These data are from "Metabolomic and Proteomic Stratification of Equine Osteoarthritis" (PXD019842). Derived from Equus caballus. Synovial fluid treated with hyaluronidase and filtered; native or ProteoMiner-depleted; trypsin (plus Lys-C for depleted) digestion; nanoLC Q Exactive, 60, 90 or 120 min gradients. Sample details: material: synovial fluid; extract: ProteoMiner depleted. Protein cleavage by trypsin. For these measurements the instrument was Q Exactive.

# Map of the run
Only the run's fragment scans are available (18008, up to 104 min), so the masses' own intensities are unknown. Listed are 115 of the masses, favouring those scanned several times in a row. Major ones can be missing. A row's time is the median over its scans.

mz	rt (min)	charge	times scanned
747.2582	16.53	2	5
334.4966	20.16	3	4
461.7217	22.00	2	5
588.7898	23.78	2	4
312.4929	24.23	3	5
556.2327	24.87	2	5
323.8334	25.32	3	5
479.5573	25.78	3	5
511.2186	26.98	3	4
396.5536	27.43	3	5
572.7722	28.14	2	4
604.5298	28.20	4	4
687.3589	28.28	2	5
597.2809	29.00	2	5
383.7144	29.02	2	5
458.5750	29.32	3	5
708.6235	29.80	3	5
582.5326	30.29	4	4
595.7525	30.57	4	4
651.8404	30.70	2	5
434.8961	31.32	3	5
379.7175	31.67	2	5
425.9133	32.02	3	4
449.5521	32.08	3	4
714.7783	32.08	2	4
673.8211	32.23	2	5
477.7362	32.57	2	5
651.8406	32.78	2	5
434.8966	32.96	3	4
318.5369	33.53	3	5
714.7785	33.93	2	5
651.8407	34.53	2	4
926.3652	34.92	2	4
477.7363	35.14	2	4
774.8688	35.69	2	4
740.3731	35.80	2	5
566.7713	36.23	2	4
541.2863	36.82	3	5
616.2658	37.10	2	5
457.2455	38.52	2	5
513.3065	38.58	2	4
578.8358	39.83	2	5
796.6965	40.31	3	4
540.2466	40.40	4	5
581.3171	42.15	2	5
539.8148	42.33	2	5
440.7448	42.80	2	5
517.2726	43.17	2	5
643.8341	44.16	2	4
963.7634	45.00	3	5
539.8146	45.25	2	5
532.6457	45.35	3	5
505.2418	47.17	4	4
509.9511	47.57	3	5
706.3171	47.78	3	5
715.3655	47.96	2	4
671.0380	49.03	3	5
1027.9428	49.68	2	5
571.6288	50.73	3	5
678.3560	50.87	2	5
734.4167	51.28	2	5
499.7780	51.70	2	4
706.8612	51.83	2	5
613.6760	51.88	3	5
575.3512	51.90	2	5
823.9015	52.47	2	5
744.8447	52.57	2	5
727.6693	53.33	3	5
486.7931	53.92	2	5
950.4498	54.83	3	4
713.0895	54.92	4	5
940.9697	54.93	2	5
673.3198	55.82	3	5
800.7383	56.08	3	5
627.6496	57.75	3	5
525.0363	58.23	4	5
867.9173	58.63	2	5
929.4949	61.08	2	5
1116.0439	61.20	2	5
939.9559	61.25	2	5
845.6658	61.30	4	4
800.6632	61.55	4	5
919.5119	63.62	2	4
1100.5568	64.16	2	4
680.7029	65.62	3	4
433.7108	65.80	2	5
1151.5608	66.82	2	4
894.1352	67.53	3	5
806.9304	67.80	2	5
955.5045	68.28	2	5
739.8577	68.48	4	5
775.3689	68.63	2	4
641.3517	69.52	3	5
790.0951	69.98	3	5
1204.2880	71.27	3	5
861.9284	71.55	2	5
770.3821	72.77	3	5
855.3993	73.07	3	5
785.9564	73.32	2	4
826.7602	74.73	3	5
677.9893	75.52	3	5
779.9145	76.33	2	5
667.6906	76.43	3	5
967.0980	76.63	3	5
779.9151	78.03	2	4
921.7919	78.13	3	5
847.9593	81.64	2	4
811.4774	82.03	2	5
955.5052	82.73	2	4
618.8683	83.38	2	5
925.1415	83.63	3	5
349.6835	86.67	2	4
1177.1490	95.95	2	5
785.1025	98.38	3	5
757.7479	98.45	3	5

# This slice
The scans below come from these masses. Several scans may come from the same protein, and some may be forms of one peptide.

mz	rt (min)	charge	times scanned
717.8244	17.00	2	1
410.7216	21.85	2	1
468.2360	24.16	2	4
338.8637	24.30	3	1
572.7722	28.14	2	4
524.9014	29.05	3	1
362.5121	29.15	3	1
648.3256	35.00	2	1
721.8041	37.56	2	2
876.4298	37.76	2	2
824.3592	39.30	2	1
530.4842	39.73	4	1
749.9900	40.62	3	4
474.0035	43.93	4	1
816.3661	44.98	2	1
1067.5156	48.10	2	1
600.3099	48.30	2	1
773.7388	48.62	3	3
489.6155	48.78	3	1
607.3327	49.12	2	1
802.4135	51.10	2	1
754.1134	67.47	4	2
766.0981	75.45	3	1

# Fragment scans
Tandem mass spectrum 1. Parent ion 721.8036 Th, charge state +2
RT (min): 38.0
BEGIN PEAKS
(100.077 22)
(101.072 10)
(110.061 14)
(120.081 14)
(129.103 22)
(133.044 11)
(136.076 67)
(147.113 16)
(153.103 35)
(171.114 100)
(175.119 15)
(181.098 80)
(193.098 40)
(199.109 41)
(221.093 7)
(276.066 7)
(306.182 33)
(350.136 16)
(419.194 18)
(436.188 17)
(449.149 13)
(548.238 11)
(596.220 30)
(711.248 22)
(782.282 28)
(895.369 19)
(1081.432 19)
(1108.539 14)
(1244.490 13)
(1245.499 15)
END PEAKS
Fragment ions: 147.113 y_1 +K, 436.188 y_3 +C[+57.0215]E, 596.220 y_4 +C[+57.0215], 711.248 y_5 +D, 782.282 y_6 +A, 895.369 y_7 +L, 1081.432 y_9 +GE, 1244.490 y_10 +Y, 199.109 b_2 +[+26.0157]-AT, 419.194 b_4 +YG, 548.238 b_5 +E, 129.103 y_1-H2O, 181.098 b_2-H2O, 171.114 a_2, 193.098 internal YG-CO, 221.093 internal YG, 276.066 internal DC[+57.0215], 350.136 internal YGE, 133.044 imm(C(cam)), 136.076 imm(Y), 1245.499 y_10 M+1
Proposed sequence: [+26.0157]-ATYGELADC[+57.0215]C[+57.0215]EK (0.85)
From: Albumin (ALB, P35747)

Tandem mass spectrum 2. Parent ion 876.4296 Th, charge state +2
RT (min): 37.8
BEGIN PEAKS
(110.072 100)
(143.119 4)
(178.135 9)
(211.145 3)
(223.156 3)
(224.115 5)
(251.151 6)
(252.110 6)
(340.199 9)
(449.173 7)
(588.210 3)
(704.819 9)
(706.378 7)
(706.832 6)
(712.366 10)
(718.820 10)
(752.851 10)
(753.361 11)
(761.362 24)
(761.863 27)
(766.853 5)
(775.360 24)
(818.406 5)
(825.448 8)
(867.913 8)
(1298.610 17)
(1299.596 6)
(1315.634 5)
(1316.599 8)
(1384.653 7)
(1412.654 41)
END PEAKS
Fragment ions: 340.199 y_3 +HLA, 211.145 b_2 +LP, 712.366 b_6, 825.448 b_7 +L, 1298.610 b_11, 1412.654 b_12 +N, 706.832 b_12++, 775.360 b_13++ +H, 766.853 b_13-NH3++, 1384.653 a_12, 867.913 p-NH3++, 223.156 internal HL-CO, 224.115 internal NH-CO, 251.151 internal HL, 252.110 internal NH, 588.210 internal PC[+57.0215]SEN, 110.072 imm(H)
Proposed sequence: LPESERLPC[+57.0215]SENHLA (0.80)
From: Albumin (ALB, P35747), if the peptide is right

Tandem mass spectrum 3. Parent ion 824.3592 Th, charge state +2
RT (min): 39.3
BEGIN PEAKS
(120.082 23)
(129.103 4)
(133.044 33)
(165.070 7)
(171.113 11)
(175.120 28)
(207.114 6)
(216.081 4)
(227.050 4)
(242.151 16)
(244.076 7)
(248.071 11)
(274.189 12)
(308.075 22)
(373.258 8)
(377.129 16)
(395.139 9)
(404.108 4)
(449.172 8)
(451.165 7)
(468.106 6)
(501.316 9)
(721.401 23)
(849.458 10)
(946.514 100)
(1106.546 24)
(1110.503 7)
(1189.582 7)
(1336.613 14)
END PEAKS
Fragment ions: 175.120 y_1 +R, 274.189 y_2 +V, 373.258 y_3 +V, 501.316 y_4 +Q, 721.401 y_6 +GY, 849.458 y_7 +Q, 946.514 y_8 +P, 1106.546 y_9 +C[+57.0215], 395.139 b_3 +FSC[+57.0215], 1189.582 y_10-CH4SO, 377.129 b_3-H2O, 207.114 a_2, 248.071 internal SC[+57.0215], 308.075 internal C[+57.0215]M[+15.9949], 468.106 internal C[+57.0215]M[+15.9949]C[+57.0215], 120.082 imm(F), 133.044 imm(C(cam))
Proposed sequence: FSC[+57.0215]M[+15.9949]C[+57.0215]PQGYQVVR (0.99)
From: EGF-containing fibulin-like extracellular matrix protein 1 (EFEMP1, F6PVG3)

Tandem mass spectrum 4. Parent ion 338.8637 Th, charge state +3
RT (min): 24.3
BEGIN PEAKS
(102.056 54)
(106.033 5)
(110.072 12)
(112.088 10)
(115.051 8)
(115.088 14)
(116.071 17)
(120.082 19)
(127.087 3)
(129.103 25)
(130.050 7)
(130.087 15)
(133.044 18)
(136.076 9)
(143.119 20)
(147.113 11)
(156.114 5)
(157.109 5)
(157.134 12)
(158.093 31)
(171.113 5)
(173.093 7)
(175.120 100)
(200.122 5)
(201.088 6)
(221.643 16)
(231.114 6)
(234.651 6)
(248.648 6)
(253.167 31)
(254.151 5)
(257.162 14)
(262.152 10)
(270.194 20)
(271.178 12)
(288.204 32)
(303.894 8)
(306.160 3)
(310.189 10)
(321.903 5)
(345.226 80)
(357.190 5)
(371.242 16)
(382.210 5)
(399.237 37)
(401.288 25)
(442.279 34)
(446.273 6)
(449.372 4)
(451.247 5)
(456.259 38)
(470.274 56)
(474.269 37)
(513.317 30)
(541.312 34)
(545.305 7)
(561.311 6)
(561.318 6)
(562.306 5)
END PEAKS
Fragment ions: 175.120 y_1 +R, 288.204 y_2 +L, 345.226 y_3 +G, 474.269 y_4 +E, 545.305 y_5 +A, 451.247 y_8++ +REA, 270.194 b_2 +LR, 399.237 b_3 +E, 200.122 b_3++, 470.274 b_4 +A, 541.312 b_5 +A, 157.109 y_1-H2O, 158.093 y_1-NH3, 271.178 y_2-NH3, 456.259 y_4-H2O, 253.167 b_2-NH3, 127.087 b_2-NH3++, 382.210 b_3-NH3, 262.152 b_5-H2O++, 371.242 a_3, 442.279 a_4, 513.317 a_5, 143.119 internal GL-CO, 171.113 internal GL, 173.093 internal EA-CO, 201.088 internal EA, 357.190 internal REA, 102.056 imm(E), 112.088 imm(R-NH3)
Proposed sequence: LREAAEGLR (0.99)
From: Talin 1 (TLN1, A0A9L0T6A2)

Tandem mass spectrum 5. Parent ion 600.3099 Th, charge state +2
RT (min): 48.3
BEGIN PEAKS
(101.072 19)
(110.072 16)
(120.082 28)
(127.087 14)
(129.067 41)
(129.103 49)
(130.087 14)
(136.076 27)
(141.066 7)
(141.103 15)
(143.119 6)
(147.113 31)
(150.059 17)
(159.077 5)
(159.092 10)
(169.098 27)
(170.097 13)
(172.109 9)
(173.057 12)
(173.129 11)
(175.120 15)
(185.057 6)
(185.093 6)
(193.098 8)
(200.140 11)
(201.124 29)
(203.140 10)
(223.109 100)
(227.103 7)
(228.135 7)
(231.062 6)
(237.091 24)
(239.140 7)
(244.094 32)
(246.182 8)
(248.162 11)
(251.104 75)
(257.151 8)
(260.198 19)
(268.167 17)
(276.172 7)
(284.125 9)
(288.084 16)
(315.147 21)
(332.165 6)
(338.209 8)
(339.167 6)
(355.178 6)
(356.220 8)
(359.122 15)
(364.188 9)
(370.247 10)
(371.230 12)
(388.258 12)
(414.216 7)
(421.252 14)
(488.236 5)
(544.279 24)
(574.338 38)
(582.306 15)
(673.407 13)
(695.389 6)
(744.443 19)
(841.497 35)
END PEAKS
Fragment ions: 147.113 y_1 +K, 260.198 y_2 +L, 388.258 y_3 +Q, 574.338 y_4 +W, 673.407 y_5 +V, 744.443 y_6 +A, 841.497 y_7 +P, 421.252 y_7++, 129.067 b_2 +AG, 244.094 b_3 +D, 359.122 b_4 +D, 129.103 y_1-H2O, 130.087 y_1-NH3, 370.247 y_3-H2O, 371.230 y_3-NH3, 101.072 a_2, 268.167 internal PAV, 284.125 internal DPA, 288.084 internal GDD, 414.216 internal VWQ, 582.306 internal PAVWQ, 695.389 internal PAVWQL, 159.092 imm(W)
Proposed sequence: AGDDPAVWQLK (0.99)
From: Talin 1 (TLN1, A0A9L0T6A2)

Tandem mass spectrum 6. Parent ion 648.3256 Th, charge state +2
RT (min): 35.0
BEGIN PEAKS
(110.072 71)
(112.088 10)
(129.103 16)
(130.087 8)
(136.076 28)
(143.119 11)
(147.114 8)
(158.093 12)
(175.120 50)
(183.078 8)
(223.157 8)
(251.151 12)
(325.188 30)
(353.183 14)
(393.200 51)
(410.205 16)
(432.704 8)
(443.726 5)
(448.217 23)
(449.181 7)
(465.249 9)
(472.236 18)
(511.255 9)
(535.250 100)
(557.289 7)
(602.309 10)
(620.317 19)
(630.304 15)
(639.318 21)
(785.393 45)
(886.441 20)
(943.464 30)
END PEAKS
Fragment ions: 175.120 y_1 +R, 448.217 y_4 +GSE, 535.250 y_5 +S, 785.393 y_7 +HL, 393.200 y_7++, 886.441 y_8 +T, 443.726 y_8++, 943.464 y_9 +G, 472.236 y_9++, 557.289 y_11++ +GL, 183.078 b_2 +[-17.0265]-QA, 353.183 b_4 +GL, 410.205 b_5 +G, 511.255 b_6 +T, 158.093 y_1-NH3, 630.304 b_7-H2O, 325.188 a_4, 639.318 p-H2O++, 223.157 internal HL-CO, 251.151 internal HL, 110.072 imm(H), 112.088 imm(R-NH3)
Proposed sequence: [-17.0265]-QAGLGTHLSGSER (0.99)
From: Transforming growth factor-beta-induced protein ig-h3 (TGFBI, F6UMQ4)

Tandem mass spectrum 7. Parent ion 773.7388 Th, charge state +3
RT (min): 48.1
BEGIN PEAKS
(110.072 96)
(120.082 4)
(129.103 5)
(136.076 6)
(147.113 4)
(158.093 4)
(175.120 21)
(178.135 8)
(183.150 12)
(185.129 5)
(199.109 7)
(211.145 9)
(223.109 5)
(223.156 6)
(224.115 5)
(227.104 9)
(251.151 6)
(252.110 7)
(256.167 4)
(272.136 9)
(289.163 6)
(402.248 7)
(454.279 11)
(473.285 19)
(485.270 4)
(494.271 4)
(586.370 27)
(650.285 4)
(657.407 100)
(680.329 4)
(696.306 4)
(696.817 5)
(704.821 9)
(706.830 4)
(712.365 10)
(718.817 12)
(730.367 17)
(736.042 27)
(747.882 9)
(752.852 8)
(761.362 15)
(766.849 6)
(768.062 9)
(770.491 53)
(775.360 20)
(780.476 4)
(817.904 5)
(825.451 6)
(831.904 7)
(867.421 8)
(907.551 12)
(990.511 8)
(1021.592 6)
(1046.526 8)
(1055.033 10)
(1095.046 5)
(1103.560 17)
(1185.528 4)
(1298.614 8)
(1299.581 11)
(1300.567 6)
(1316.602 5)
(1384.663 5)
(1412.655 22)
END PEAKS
Fragment ions: 175.120 y_1 +R, 289.163 y_2 +N, 402.248 y_3 +L, 473.285 y_4 +A, 586.370 y_5 +L, 657.407 y_6 +A, 770.491 y_7 +L, 907.551 y_8 +H, 454.279 y_8++, 1021.592 y_9 +N, 747.882 y_13++, 990.511 y_17++, 1055.033 y_18++ +E, 1103.560 y_19++ +P, 736.042 y_19+++, 211.145 b_2 +LP, 712.365 b_6, 825.451 b_7 +L, 1298.614 b_11, 1412.655 b_12 +N, 706.830 b_12++, 775.360 b_13++ +H, 831.904 b_14++ +L, 867.421 b_15++ +A, 158.093 y_1-NH3, 272.136 y_2-NH3, 1046.526 y_18-NH3++, 1095.046 y_19-NH3++, 766.849 b_13-NH3++, 183.150 a_2, 1384.663 a_12, 768.062 p-NH3+++, 185.129 internal LA, 199.109 internal PE-CO, 223.156 internal HL-CO, 224.115 internal NH-CO, 227.104 internal PE, 251.151 internal HL, 252.110 internal NH, 256.167 internal ALA, 110.072 imm(H)
Proposed sequence: LPESERLPC[+57.0215]SENHLALALNR (0.99)
From: Albumin (ALB, P35747)

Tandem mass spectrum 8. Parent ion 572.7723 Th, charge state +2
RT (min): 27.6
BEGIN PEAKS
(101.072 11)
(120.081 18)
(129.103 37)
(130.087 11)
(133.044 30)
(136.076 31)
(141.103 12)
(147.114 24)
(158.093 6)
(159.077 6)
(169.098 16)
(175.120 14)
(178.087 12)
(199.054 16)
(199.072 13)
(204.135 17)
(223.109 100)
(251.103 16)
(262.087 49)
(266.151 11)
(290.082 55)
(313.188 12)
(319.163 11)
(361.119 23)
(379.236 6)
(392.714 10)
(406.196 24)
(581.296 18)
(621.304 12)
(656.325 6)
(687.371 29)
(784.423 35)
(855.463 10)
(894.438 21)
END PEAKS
Fragment ions: 147.114 y_1 +K, 204.135 y_2 +G, 319.163 y_3 +N[+0.9840], 406.196 y_4 +S, 687.371 y_7 +PAI, 784.423 y_8 +P, 392.714 y_8++, 855.463 y_9 +A, 290.082 b_2 +C[+57.0215]E, 361.119 b_3 +A, 129.103 y_1-H2O, 130.087 y_1-NH3, 133.044 a_1, 262.087 a_2, 141.103 internal AP-CO, 169.098 internal AP, 266.151 internal APP, 379.236 internal PPAI, 581.296 internal PPAISN[+0.9840]
Proposed sequence: C[+57.0215]EAPPAISN[+0.9840]GK (0.99)
From: a variant or close relative of Complement component 4 binding protein alpha (C4BPA, A0A3Q2HVB6)

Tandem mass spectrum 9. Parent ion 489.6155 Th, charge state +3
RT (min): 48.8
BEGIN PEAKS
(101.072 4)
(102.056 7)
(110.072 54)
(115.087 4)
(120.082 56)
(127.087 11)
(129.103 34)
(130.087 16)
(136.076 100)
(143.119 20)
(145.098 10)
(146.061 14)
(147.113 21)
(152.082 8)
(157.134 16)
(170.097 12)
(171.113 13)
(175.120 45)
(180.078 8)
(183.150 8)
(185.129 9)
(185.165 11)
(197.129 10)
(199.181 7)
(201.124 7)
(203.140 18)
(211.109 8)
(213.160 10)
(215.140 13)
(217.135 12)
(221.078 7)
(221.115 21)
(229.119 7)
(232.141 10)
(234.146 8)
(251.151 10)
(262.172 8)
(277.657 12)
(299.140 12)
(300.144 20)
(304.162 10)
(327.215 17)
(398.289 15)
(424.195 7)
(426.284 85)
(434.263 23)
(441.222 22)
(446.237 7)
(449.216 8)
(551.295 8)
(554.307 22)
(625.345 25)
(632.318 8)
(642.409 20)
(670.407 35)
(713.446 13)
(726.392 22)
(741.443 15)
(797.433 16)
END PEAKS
Fragment ions: 175.120 y_1 +R, 304.162 y_2 +E, 441.222 y_3 +H, 221.115 y_3++, 554.307 y_4 +L, 277.657 y_4++, 625.345 y_5 +A, 726.392 y_6 +T, 797.433 y_7 +A, 327.215 b_2 +[+57.0215]-RL, 426.284 b_3 +V, 262.172 b_4++ +P, 670.407 b_5 +F, 741.443 b_6 +A, 424.195 y_3-NH3, 398.289 a_3, 642.409 a_5, 713.446 a_6, 157.134 internal AL-CO, 185.129 internal AL, 185.165 internal LV-CO, 197.129 internal VP, 213.160 internal LV, 251.151 internal LH, 102.056 imm(E), 110.072 imm(H), 120.082 imm(F)
Proposed sequence: [+57.0215]-RLVPFATALHER (0.70)
From: Apolipoprotein A-IV (APOA4, A0A5F5PEE6), if the peptide is right

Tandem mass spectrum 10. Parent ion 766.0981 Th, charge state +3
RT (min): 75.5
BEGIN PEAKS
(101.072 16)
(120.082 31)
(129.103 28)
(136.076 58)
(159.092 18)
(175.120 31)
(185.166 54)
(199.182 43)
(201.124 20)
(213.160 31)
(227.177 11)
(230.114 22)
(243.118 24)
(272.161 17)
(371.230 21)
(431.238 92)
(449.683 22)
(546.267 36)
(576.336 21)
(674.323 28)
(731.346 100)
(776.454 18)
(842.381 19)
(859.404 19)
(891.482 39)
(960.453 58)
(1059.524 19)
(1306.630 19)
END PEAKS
Fragment ions: 175.120 y_1 +R, 431.238 y_4 +GQA, 546.267 y_5 +N[+0.9840], 674.323 y_7 +GA, 731.346 y_8 +G, 859.404 y_9 +Q, 960.453 y_10 +T, 1059.524 y_11 +V, 213.160 b_2 +VL, 371.230 b_4 +SA, 842.381 y_9-NH3, 185.166 a_2, 199.182 internal LL-CO, 201.124 internal LS, 227.177 internal LL, 230.114 internal QT, 272.161 internal LSA, 101.072 imm(Q)
Proposed sequence: VLSALQTIQGLLVTQGGAN[+0.9840]GQAR (0.90)
From: Angiotensinogen (AGT, F6W4R2)

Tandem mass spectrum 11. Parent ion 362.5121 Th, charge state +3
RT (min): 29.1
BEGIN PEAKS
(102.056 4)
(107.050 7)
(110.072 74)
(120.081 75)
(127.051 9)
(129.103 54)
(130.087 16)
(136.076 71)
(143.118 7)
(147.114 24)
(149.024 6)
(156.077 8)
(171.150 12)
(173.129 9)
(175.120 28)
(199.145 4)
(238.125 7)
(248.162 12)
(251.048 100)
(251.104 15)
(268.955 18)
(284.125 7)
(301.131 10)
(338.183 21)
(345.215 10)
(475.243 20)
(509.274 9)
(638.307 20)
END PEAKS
Fragment ions: 175.120 y_1 +R, 338.183 y_2 +Y, 475.243 y_3 +H, 238.125 y_3++, 638.307 y_4 +Y, 284.125 b_3-NH3, 301.131 internal YH, 110.072 imm(H), 120.081 imm(F), 136.076 imm(Y)
Proposed sequence: KGDFYHYR (0.99)
From: Complement C5 (C5, A0A9L0RMF3)

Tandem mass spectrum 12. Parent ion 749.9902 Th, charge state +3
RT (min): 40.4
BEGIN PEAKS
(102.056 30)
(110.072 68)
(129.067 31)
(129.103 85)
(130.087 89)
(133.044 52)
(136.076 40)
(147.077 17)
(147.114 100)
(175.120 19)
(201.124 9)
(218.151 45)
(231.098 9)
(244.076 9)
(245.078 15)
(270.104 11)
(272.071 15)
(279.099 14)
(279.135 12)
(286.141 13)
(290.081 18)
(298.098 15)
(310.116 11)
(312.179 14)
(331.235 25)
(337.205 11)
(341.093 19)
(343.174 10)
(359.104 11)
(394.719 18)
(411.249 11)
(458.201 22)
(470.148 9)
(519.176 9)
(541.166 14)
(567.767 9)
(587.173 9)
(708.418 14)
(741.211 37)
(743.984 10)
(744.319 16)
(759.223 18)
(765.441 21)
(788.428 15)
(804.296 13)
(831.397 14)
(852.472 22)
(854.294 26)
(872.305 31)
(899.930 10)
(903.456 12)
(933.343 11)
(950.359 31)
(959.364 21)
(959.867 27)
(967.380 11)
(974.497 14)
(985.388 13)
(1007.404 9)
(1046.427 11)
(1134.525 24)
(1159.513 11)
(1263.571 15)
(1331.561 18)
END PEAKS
Fragment ions: 147.114 y_1 +K, 218.151 y_2 +A, 331.235 y_3 +L, 337.205 y_6++ +RAD, 788.428 y_7 +D, 394.719 y_7++, 903.456 y_8 +D, 974.497 y_9 +A, 1134.525 y_10 +C[+57.0215], 567.767 y_10++, 1263.571 y_11 +E, 831.397 y_15++, 899.930 y_16++ +H, 290.081 b_2 +EC[+57.0215], 587.173 b_4 +C[+57.0215]H, 759.223 b_6 +GD, 872.305 b_7 +L, 985.388 b_8 +L, 959.364 b_16++, 129.103 y_1-H2O, 130.087 y_1-NH3, 201.124 y_2-NH3, 272.071 b_2-H2O, 741.211 b_6-H2O, 854.294 b_7-H2O, 967.380 b_8-H2O, 950.359 b_16-H2O++, 1007.404 b_17-NH3++, 102.056 a_1, 743.984 p-H2O+++, 744.319 p-NH3+++, 270.104 internal C[+57.0215]H-CO, 286.141 internal GDL, 298.098 internal C[+57.0215]H, 310.116 internal HGD, 343.174 internal DRA, 458.201 internal ADDR, 470.148 internal C[+57.0215]HGD, 110.072 imm(H), 133.044 imm(C(cam)), 959.867 b_16++ M+1
Proposed sequence: EC[+57.0215]C[+57.0215]HGDLLEC[+57.0215]ADDRADLAK (0.99)
From: Albumin (ALB, P35747)

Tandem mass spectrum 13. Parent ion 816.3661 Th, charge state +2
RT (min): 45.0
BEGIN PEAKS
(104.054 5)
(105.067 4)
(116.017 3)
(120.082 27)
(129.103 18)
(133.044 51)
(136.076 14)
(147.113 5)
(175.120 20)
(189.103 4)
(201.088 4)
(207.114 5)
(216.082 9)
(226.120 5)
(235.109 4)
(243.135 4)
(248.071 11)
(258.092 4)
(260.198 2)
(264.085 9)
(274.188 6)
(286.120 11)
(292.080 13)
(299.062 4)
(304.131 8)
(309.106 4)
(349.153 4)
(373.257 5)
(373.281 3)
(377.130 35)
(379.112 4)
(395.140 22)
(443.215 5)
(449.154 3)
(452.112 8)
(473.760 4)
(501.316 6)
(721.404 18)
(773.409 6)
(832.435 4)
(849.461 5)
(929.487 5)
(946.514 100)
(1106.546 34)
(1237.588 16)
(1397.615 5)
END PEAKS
Relative to scan 3, the neutral mass is about 15.99 Da lighter. Recurring here: that scan's y_1, y_2, y_3, y_4, y_6, y_7, y_8 and y_9.
Fragment ions: 175.120 y_1 +R, 274.188 y_2 +V, 373.257 y_3 +V, 501.316 y_4 +Q, 721.404 y_6 +GY, 849.461 y_7 +Q, 946.514 y_8 +P, 473.760 y_8++, 1106.546 y_9 +C[+57.0215], 1237.588 y_10 +M, 1397.615 y_11 +C[+57.0215], 235.109 b_2 +FS, 395.140 b_3 +C[+57.0215], 832.435 y_7-NH3, 929.487 y_8-NH3, 377.130 b_3-H2O, 207.114 a_2, 226.120 internal PQ, 248.071 internal SC[+57.0215], 258.092 internal C[+57.0215]P, 264.085 internal C[+57.0215]M-CO, 292.080 internal C[+57.0215]M, 349.153 internal QGY, 379.112 internal SC[+57.0215]M, 452.112 internal C[+57.0215]MC[+57.0215], 104.054 imm(M), 120.082 imm(F), 133.044 imm(C(cam)), 136.076 imm(Y)
Proposed sequence: FSC[+57.0215]MC[+57.0215]PQGYQVVR (0.99)
From: EGF-containing fibulin-like extracellular matrix protein 1 (EFEMP1, F6PVG3)

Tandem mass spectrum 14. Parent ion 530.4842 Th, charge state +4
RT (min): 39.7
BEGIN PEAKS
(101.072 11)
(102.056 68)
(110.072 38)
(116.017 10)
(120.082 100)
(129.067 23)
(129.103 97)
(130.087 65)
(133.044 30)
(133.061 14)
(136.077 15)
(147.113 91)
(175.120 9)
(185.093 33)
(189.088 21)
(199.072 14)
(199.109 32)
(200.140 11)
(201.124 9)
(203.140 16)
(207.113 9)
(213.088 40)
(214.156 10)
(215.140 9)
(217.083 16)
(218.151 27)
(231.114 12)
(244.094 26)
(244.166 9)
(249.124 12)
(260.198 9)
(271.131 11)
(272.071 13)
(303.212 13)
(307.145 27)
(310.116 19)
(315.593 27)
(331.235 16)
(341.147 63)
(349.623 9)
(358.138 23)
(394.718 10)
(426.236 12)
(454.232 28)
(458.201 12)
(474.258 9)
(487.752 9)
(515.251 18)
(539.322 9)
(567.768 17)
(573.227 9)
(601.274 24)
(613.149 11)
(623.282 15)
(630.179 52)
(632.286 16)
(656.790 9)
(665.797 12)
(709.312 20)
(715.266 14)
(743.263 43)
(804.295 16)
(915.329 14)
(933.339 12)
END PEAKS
Against scan 12, this peptide measures about 129.04 Da lighter. Shared peaks include scan 12's y_1, y_2, y_3, y_7++ and y_10++. Shifted by that mass: scan 12's b_6 to 630.179 (b_5 here), b_7 to 743.263 (b_6 here).
Fragment ions: 147.113 y_1 +K, 218.151 y_2 +A, 331.235 y_3 +L, 394.718 y_7++, 487.752 y_9++ +AD, 567.768 y_10++ +C[+57.0215], 632.286 y_11++ +E, 630.179 b_5, 315.593 b_5++, 743.263 b_6 +L, 129.103 y_1-H2O, 130.087 y_1-NH3, 200.140 y_2-H2O, 201.124 y_2-NH3, 623.282 y_11-H2O++, 133.044 a_1, 715.266 a_6, 310.116 internal HGD, 458.201 internal ADDR, 102.056 imm(E), 110.072 imm(H)
Proposed sequence: C[+57.0215]C[+57.0215]HGDLLEC[+57.0215]ADDRADLAK (0.99)
From: Albumin (ALB, P35747)

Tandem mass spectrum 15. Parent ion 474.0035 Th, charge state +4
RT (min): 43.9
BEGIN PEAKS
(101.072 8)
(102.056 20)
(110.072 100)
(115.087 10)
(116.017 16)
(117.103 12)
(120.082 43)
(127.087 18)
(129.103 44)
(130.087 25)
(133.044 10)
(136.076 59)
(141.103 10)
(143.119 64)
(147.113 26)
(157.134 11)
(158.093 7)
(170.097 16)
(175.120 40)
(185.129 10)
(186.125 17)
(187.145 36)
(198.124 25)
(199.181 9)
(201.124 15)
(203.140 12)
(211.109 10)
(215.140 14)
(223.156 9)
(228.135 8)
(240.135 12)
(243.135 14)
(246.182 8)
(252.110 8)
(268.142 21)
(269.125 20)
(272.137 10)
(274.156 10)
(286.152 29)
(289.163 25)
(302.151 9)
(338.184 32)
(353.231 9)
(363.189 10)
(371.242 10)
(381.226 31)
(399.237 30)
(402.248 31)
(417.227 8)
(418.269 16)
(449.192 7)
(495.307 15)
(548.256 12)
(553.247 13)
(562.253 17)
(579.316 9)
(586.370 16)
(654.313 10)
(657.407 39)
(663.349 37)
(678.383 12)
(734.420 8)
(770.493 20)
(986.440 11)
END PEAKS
Relative to scan 7, the neutral mass is about 426.21 Da lighter. Recurring here: scan 7's y_1, y_2, y_3, y_5, y_6 and y_7. Moved by the same mass, divided by the ion's charge: that scan's b_6 to 286.152 (b_2 here), b_7 to 399.237 (b_3 here), b_12 to 986.440 (b_8 here), b_13++ to 562.253 (b_9++ here), b_15++ to 654.313 (b_11++ here).
Fragment ions: 175.120 y_1 +R, 289.163 y_2 +N, 402.248 y_3 +L, 586.370 y_5 +LA, 657.407 y_6 +A, 770.493 y_7 +L, 286.152 b_2 +ER, 399.237 b_3 +L, 986.440 b_8, 562.253 b_9++ +H, 654.313 b_11++ +LA, 158.093 y_1-NH3, 272.137 y_2-NH3, 268.142 b_2-H2O, 269.125 b_2-NH3, 381.226 b_3-H2O, 240.135 b_4-NH3++, 553.247 b_9-H2O++, 102.056 a_1, 371.242 a_3, 157.134 internal LA-CO, 185.129 internal LA, 228.135 internal LN, 252.110 internal NH, 110.072 imm(H), 133.044 imm(C(cam))
Proposed sequence: ERLPC[+57.0215]SENHLALALNR (0.99)
From: Albumin (ALB, P35747)

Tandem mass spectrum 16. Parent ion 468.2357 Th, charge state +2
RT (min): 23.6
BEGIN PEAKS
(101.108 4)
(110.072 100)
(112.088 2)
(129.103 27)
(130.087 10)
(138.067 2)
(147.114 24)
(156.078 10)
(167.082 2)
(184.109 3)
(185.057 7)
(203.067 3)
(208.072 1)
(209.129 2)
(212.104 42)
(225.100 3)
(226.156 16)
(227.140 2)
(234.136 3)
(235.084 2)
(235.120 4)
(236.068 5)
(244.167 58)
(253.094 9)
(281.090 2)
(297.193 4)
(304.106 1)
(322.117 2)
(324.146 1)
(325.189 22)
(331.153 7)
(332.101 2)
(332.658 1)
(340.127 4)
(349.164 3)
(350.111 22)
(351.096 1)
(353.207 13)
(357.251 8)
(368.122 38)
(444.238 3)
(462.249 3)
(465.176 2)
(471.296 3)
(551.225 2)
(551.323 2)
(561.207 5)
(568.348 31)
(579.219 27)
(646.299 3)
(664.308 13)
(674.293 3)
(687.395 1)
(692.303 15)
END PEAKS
Fragment ions: 147.114 y_1 +K, 244.167 y_2 +P, 357.251 y_3 +L, 471.296 y_4 +N, 568.348 y_5 +P, 353.207 y_6++ +H, 368.122 b_3 +DDH, 465.176 b_4 +P, 579.219 b_5 +N, 692.303 b_6 +L, 129.103 y_1-H2O, 130.087 y_1-NH3, 226.156 y_2-H2O, 227.140 y_2-NH3, 551.323 y_5-NH3, 350.111 b_3-H2O, 561.207 b_5-H2O, 674.293 b_6-H2O, 203.067 a_2, 340.127 a_3, 551.225 a_5, 664.308 a_6, 184.109 internal PN-CO, 212.104 internal PN, 225.100 internal DH-CO, 235.120 internal HP, 253.094 internal DH, 325.189 internal PNL, 349.164 internal HPN, 462.249 internal HPNL, 101.108 imm(K), 110.072 imm(H)
Proposed sequence: DDHPNLPK (0.99)
From: Albumin (ALB, P35747)

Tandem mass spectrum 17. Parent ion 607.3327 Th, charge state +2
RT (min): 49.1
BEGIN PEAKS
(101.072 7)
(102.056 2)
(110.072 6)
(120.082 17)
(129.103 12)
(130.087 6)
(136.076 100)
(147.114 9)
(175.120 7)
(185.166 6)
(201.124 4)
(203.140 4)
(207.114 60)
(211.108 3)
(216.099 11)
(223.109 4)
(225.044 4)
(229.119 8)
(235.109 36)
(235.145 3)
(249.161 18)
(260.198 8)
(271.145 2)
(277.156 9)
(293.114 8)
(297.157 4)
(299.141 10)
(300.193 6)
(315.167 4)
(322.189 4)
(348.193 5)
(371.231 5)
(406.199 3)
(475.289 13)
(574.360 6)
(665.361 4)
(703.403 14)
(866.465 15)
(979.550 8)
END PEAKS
Fragment ions: 147.114 y_1 +K, 260.198 y_2 +L, 475.289 y_4 +SQ, 574.360 y_5 +V, 703.403 y_6 +E, 866.465 y_7 +Y, 979.550 y_8 +L, 235.109 b_2 +AY, 348.193 b_3 +L, 129.103 y_1-H2O, 130.087 y_1-NH3, 371.231 y_3-NH3, 207.114 a_2, 201.124 internal EV-CO, 211.108 internal EV-H2O, 216.099 internal SQ, 229.119 internal EV, 249.161 internal YL-CO, 277.156 internal YL, 293.114 internal YE, 297.157 internal VSQ-H2O, 315.167 internal VSQ, 406.199 internal LYE, 101.072 imm(Q), 102.056 imm(E), 136.076 imm(Y)
Proposed sequence: AYLYEVSQLK (0.99)
From: Cytosolic non-specific dipeptidase (CNDP2, F7B5P1)

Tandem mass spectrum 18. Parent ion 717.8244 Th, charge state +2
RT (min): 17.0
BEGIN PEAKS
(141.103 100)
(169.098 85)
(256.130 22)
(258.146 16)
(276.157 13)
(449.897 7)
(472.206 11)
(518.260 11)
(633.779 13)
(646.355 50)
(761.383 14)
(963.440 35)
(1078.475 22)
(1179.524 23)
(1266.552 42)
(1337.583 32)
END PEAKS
Fragment ions: 276.157 y_2 +EK, 646.355 y_5 +VRD, 761.383 y_6 +D, 963.440 y_8 +SD, 1078.475 y_9 +D, 1179.524 y_10 +T, 1266.552 y_11 +S, 633.779 y_11++, 1337.583 y_12 +A, 169.098 b_2 +PA, 256.130 b_3 +S, 472.206 b_5 +TD, 258.146 y_2-H2O, 141.103 a_2
Proposed sequence: PASTDSDDVRDEK (0.99)
From: Glucose-6-phosphate 1-dehydrogenase (G6PD, F7DMG5)

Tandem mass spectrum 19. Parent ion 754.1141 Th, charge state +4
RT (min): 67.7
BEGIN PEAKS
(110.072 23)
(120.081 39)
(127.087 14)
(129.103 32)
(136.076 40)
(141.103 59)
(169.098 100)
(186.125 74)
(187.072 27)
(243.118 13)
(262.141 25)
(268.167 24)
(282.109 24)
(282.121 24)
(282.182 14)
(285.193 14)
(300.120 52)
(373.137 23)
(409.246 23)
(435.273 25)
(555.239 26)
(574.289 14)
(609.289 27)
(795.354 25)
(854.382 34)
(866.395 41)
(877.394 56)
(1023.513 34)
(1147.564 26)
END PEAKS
Fragment ions: 262.141 y_2 +DK, 609.289 y_5 +FAE, 795.354 y_7 +AD, 866.395 y_8 +A, 1147.564 y_11 +PAL, 574.289 y_11++, 282.121 b_2 +SH[+57.0215], 555.239 b_4 +C[+57.0215]I, 854.382 b_7 +AEV, 877.394 b_15++, 129.103 y_1-H2O, 282.109 internal PSD-H2O, 282.182 internal LPA, 300.120 internal PSD, 110.072 imm(H), 120.081 imm(F)
Proposed sequence: SH[+57.0215]C[+57.0215]IAEVKEDDLPSDLPALAADFAEDK (0.35) or [+57.0215]-SHC[+57.0215]IAEVKEDDLPSDLPALAADFAEDK (0.05)
The doubt is over which residue is modified.
From: Albumin (ALB, P35747), if the peptide is right

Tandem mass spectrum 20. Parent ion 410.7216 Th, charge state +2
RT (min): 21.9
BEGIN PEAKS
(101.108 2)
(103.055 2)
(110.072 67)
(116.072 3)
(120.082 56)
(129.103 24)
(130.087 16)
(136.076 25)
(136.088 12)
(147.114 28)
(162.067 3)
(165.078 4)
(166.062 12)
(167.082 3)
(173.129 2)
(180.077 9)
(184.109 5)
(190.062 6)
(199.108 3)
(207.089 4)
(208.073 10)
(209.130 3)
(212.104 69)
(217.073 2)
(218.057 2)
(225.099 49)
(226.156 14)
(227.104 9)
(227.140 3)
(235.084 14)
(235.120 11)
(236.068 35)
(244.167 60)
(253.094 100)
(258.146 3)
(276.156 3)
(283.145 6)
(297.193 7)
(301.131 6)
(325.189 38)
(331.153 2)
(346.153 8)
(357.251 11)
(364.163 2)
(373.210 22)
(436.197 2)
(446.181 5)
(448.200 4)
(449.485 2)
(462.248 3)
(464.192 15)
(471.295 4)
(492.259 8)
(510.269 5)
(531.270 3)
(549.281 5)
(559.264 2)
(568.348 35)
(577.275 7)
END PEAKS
Against scan 16, this peptide measures about 115.03 Da lighter. Shared peaks include scan 16's y_1, y_2, y_3, y_4 and y_5. Moved by the same mass: that scan's b_3 to 253.094 (b_2 here), b_5 to 464.192 (b_4 here), b_6 to 577.275 (b_5 here).
Fragment ions: 147.114 y_1 +K, 244.167 y_2 +P, 357.251 y_3 +L, 471.295 y_4 +N, 568.348 y_5 +P, 253.094 b_2 +DH, 464.192 b_4 +PN, 577.275 b_5 +L, 129.103 y_1-H2O, 130.087 y_1-NH3, 226.156 y_2-H2O, 227.140 y_2-NH3, 235.084 b_2-H2O, 446.181 b_4-H2O, 559.264 b_5-H2O, 225.099 a_2, 436.197 a_4, 549.281 a_5, 184.109 internal PN-CO, 212.104 internal PN, 235.120 internal HP, 325.189 internal PNL, 462.248 internal HPNL, 101.108 imm(K), 110.072 imm(H)
Proposed sequence: DHPNLPK (0.99)
From: Albumin (ALB, P35747)

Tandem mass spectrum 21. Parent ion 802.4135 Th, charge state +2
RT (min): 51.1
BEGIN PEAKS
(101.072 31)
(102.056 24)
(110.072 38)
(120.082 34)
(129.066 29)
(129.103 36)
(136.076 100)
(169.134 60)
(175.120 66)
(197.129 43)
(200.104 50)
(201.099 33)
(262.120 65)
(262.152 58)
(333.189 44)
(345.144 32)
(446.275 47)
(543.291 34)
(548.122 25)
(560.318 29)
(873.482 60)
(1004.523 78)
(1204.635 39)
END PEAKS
Fragment ions: 175.120 y_1 +R, 262.152 y_2 +S, 446.275 y_4 +AL, 873.482 y_8, 1004.523 y_9 +M, 1204.635 y_11 +SI, 200.104 b_3 +AAG, 345.144 internal GAES, 101.072 imm(Q), 102.056 imm(E)
Proposed sequence: AAGAESIMAEQVALSR (0.90)
From: Glucose-6-phosphate 1-dehydrogenase (G6PD, F7DMG5)

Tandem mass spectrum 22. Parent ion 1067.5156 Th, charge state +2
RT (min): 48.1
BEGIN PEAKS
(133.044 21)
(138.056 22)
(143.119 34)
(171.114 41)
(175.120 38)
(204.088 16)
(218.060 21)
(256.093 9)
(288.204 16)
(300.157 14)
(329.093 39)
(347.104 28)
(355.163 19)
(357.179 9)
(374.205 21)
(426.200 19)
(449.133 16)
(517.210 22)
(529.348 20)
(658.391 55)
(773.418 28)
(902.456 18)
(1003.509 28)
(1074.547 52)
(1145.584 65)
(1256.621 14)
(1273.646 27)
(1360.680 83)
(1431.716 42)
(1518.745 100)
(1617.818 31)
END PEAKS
Fragment ions: 175.120 y_1 +R, 288.204 y_2 +L, 529.348 y_4 +QL, 658.391 y_5 +E, 773.418 y_6 +D, 902.456 y_7 +E, 1003.509 y_8 +T, 1074.547 y_9 +A, 1145.584 y_10 +A, 1273.646 y_11 +Q, 1360.680 y_12 +S, 1431.716 y_13 +A, 1518.745 y_14 +S, 1617.818 y_15 +V, 171.114 b_2 +AV, 300.157 b_3 +E, 357.179 b_4 +G, 517.210 b_5 +C[+57.0215], 1256.621 y_11-NH3, 143.119 a_2, 218.060 internal GC[+57.0215], 329.093 internal EGC[+57.0215]-H2O, 347.104 internal EGC[+57.0215], 133.044 imm(C(cam))
Proposed sequence: AVEGC[+57.0215]VSASQAATEDEQLLR (0.99)
From: Talin 1 (TLN1, A0A9L0T6A2)

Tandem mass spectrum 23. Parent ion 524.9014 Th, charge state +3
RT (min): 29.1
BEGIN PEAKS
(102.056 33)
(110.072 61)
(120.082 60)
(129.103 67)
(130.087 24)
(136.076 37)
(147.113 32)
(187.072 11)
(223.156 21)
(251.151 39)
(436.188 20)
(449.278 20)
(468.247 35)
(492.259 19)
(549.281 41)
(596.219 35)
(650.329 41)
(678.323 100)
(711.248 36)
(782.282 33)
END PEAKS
Relative to scan 1, this peptide measures about 130.09 Da heavier. The peaks in common include that scan's y_1, y_3, y_4, y_5 and y_6. Moved by the same mass: that scan's b_4 to 549.281 (b_5 here), b_5 to 678.323 (b_6 here).
Fragment ions: 147.113 y_1 +K, 436.188 y_3 +C[+57.0215]E, 596.219 y_4 +C[+57.0215], 711.248 y_5 +D, 782.282 y_6 +A, 492.259 b_4, 549.281 b_5 +G, 678.323 b_6 +E, 129.103 y_1-H2O, 130.087 y_1-NH3, 650.329 a_6, 187.072 internal GE, 102.056 imm(E), 136.076 imm(Y)
Proposed sequence: RATYGELADC[+57.0215]C[+57.0215]EK (0.99)
From: Albumin (ALB, P35747)

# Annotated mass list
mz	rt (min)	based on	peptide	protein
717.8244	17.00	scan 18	PASTDSDDVRDEK	G6PD
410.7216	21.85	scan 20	DHPNLPK	ALB
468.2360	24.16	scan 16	DDHPNLPK	ALB
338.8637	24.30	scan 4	LREAAEGLR	TLN1
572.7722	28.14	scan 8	C[+57.0215]EAPPAISN[+0.9840]GK	a variant or close relative of C4BPA
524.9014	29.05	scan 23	RATYGELADC[+57.0215]C[+57.0215]EK	ALB
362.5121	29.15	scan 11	KGDFYHYR	Complement C5 (A0A9L0RMF3)
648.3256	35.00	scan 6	[-17.0265]-QAGLGTHLSGSER	TGFBI
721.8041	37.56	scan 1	[+26.0157]-ATYGELADC[+57.0215]C[+57.0215]EK	ALB
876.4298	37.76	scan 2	LPESERLPC[+57.0215]SENHLA (uncertain)	ALB, if the peptide is right
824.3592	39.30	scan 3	FSC[+57.0215]M[+15.9949]C[+57.0215]PQGYQVVR	EFEMP1
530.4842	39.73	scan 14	C[+57.0215]C[+57.0215]HGDLLEC[+57.0215]ADDRADLAK	ALB
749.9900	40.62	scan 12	EC[+57.0215]C[+57.0215]HGDLLEC[+57.0215]ADDRADLAK	ALB
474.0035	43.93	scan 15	ERLPC[+57.0215]SENHLALALNR	ALB
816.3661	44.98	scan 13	FSC[+57.0215]MC[+57.0215]PQGYQVVR	EFEMP1
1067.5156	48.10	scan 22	AVEGC[+57.0215]VSASQAATEDEQLLR	TLN1
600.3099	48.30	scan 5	AGDDPAVWQLK	TLN1
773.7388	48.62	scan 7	LPESERLPC[+57.0215]SENHLALALNR	ALB
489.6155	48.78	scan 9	[+57.0215]-RLVPFATALHER (uncertain)	APOA4, if the peptide is right
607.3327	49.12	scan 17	AYLYEVSQLK	CNDP2
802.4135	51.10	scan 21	AAGAESIMAEQVALSR	G6PD
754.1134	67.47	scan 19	SH[+57.0215]C[+57.0215]IAEVKEDDLPSDLPALAADFAEDK (only a guess)	ALB, if the peptide is right
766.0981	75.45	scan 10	VLSALQTIQGLLVTQGGAN[+0.9840]GQAR	AGT

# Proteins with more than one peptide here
- Scans 1, 7, 12, 14, 15, 16, 20 and 23: 8 peptides of Albumin (ALB, P35747). These scans cover residues 105-117, 131-138, 267-285 and 463-482 of its 607 residues. Scans 2 and 19 may belong here too.
- Scans 4, 5 and 22: 3 peptides of Talin 1 (TLN1, A0A9L0T6A2). These scans cover residues 746-765, 890-898 and 2105-2115 of its 2644 residues.
- Scans 18 and 21: 2 peptides of Glucose-6-phosphate 1-dehydrogenase (G6PD, F7DMG5). These scans cover residues 34-49 and 316-328 of its 555 residues.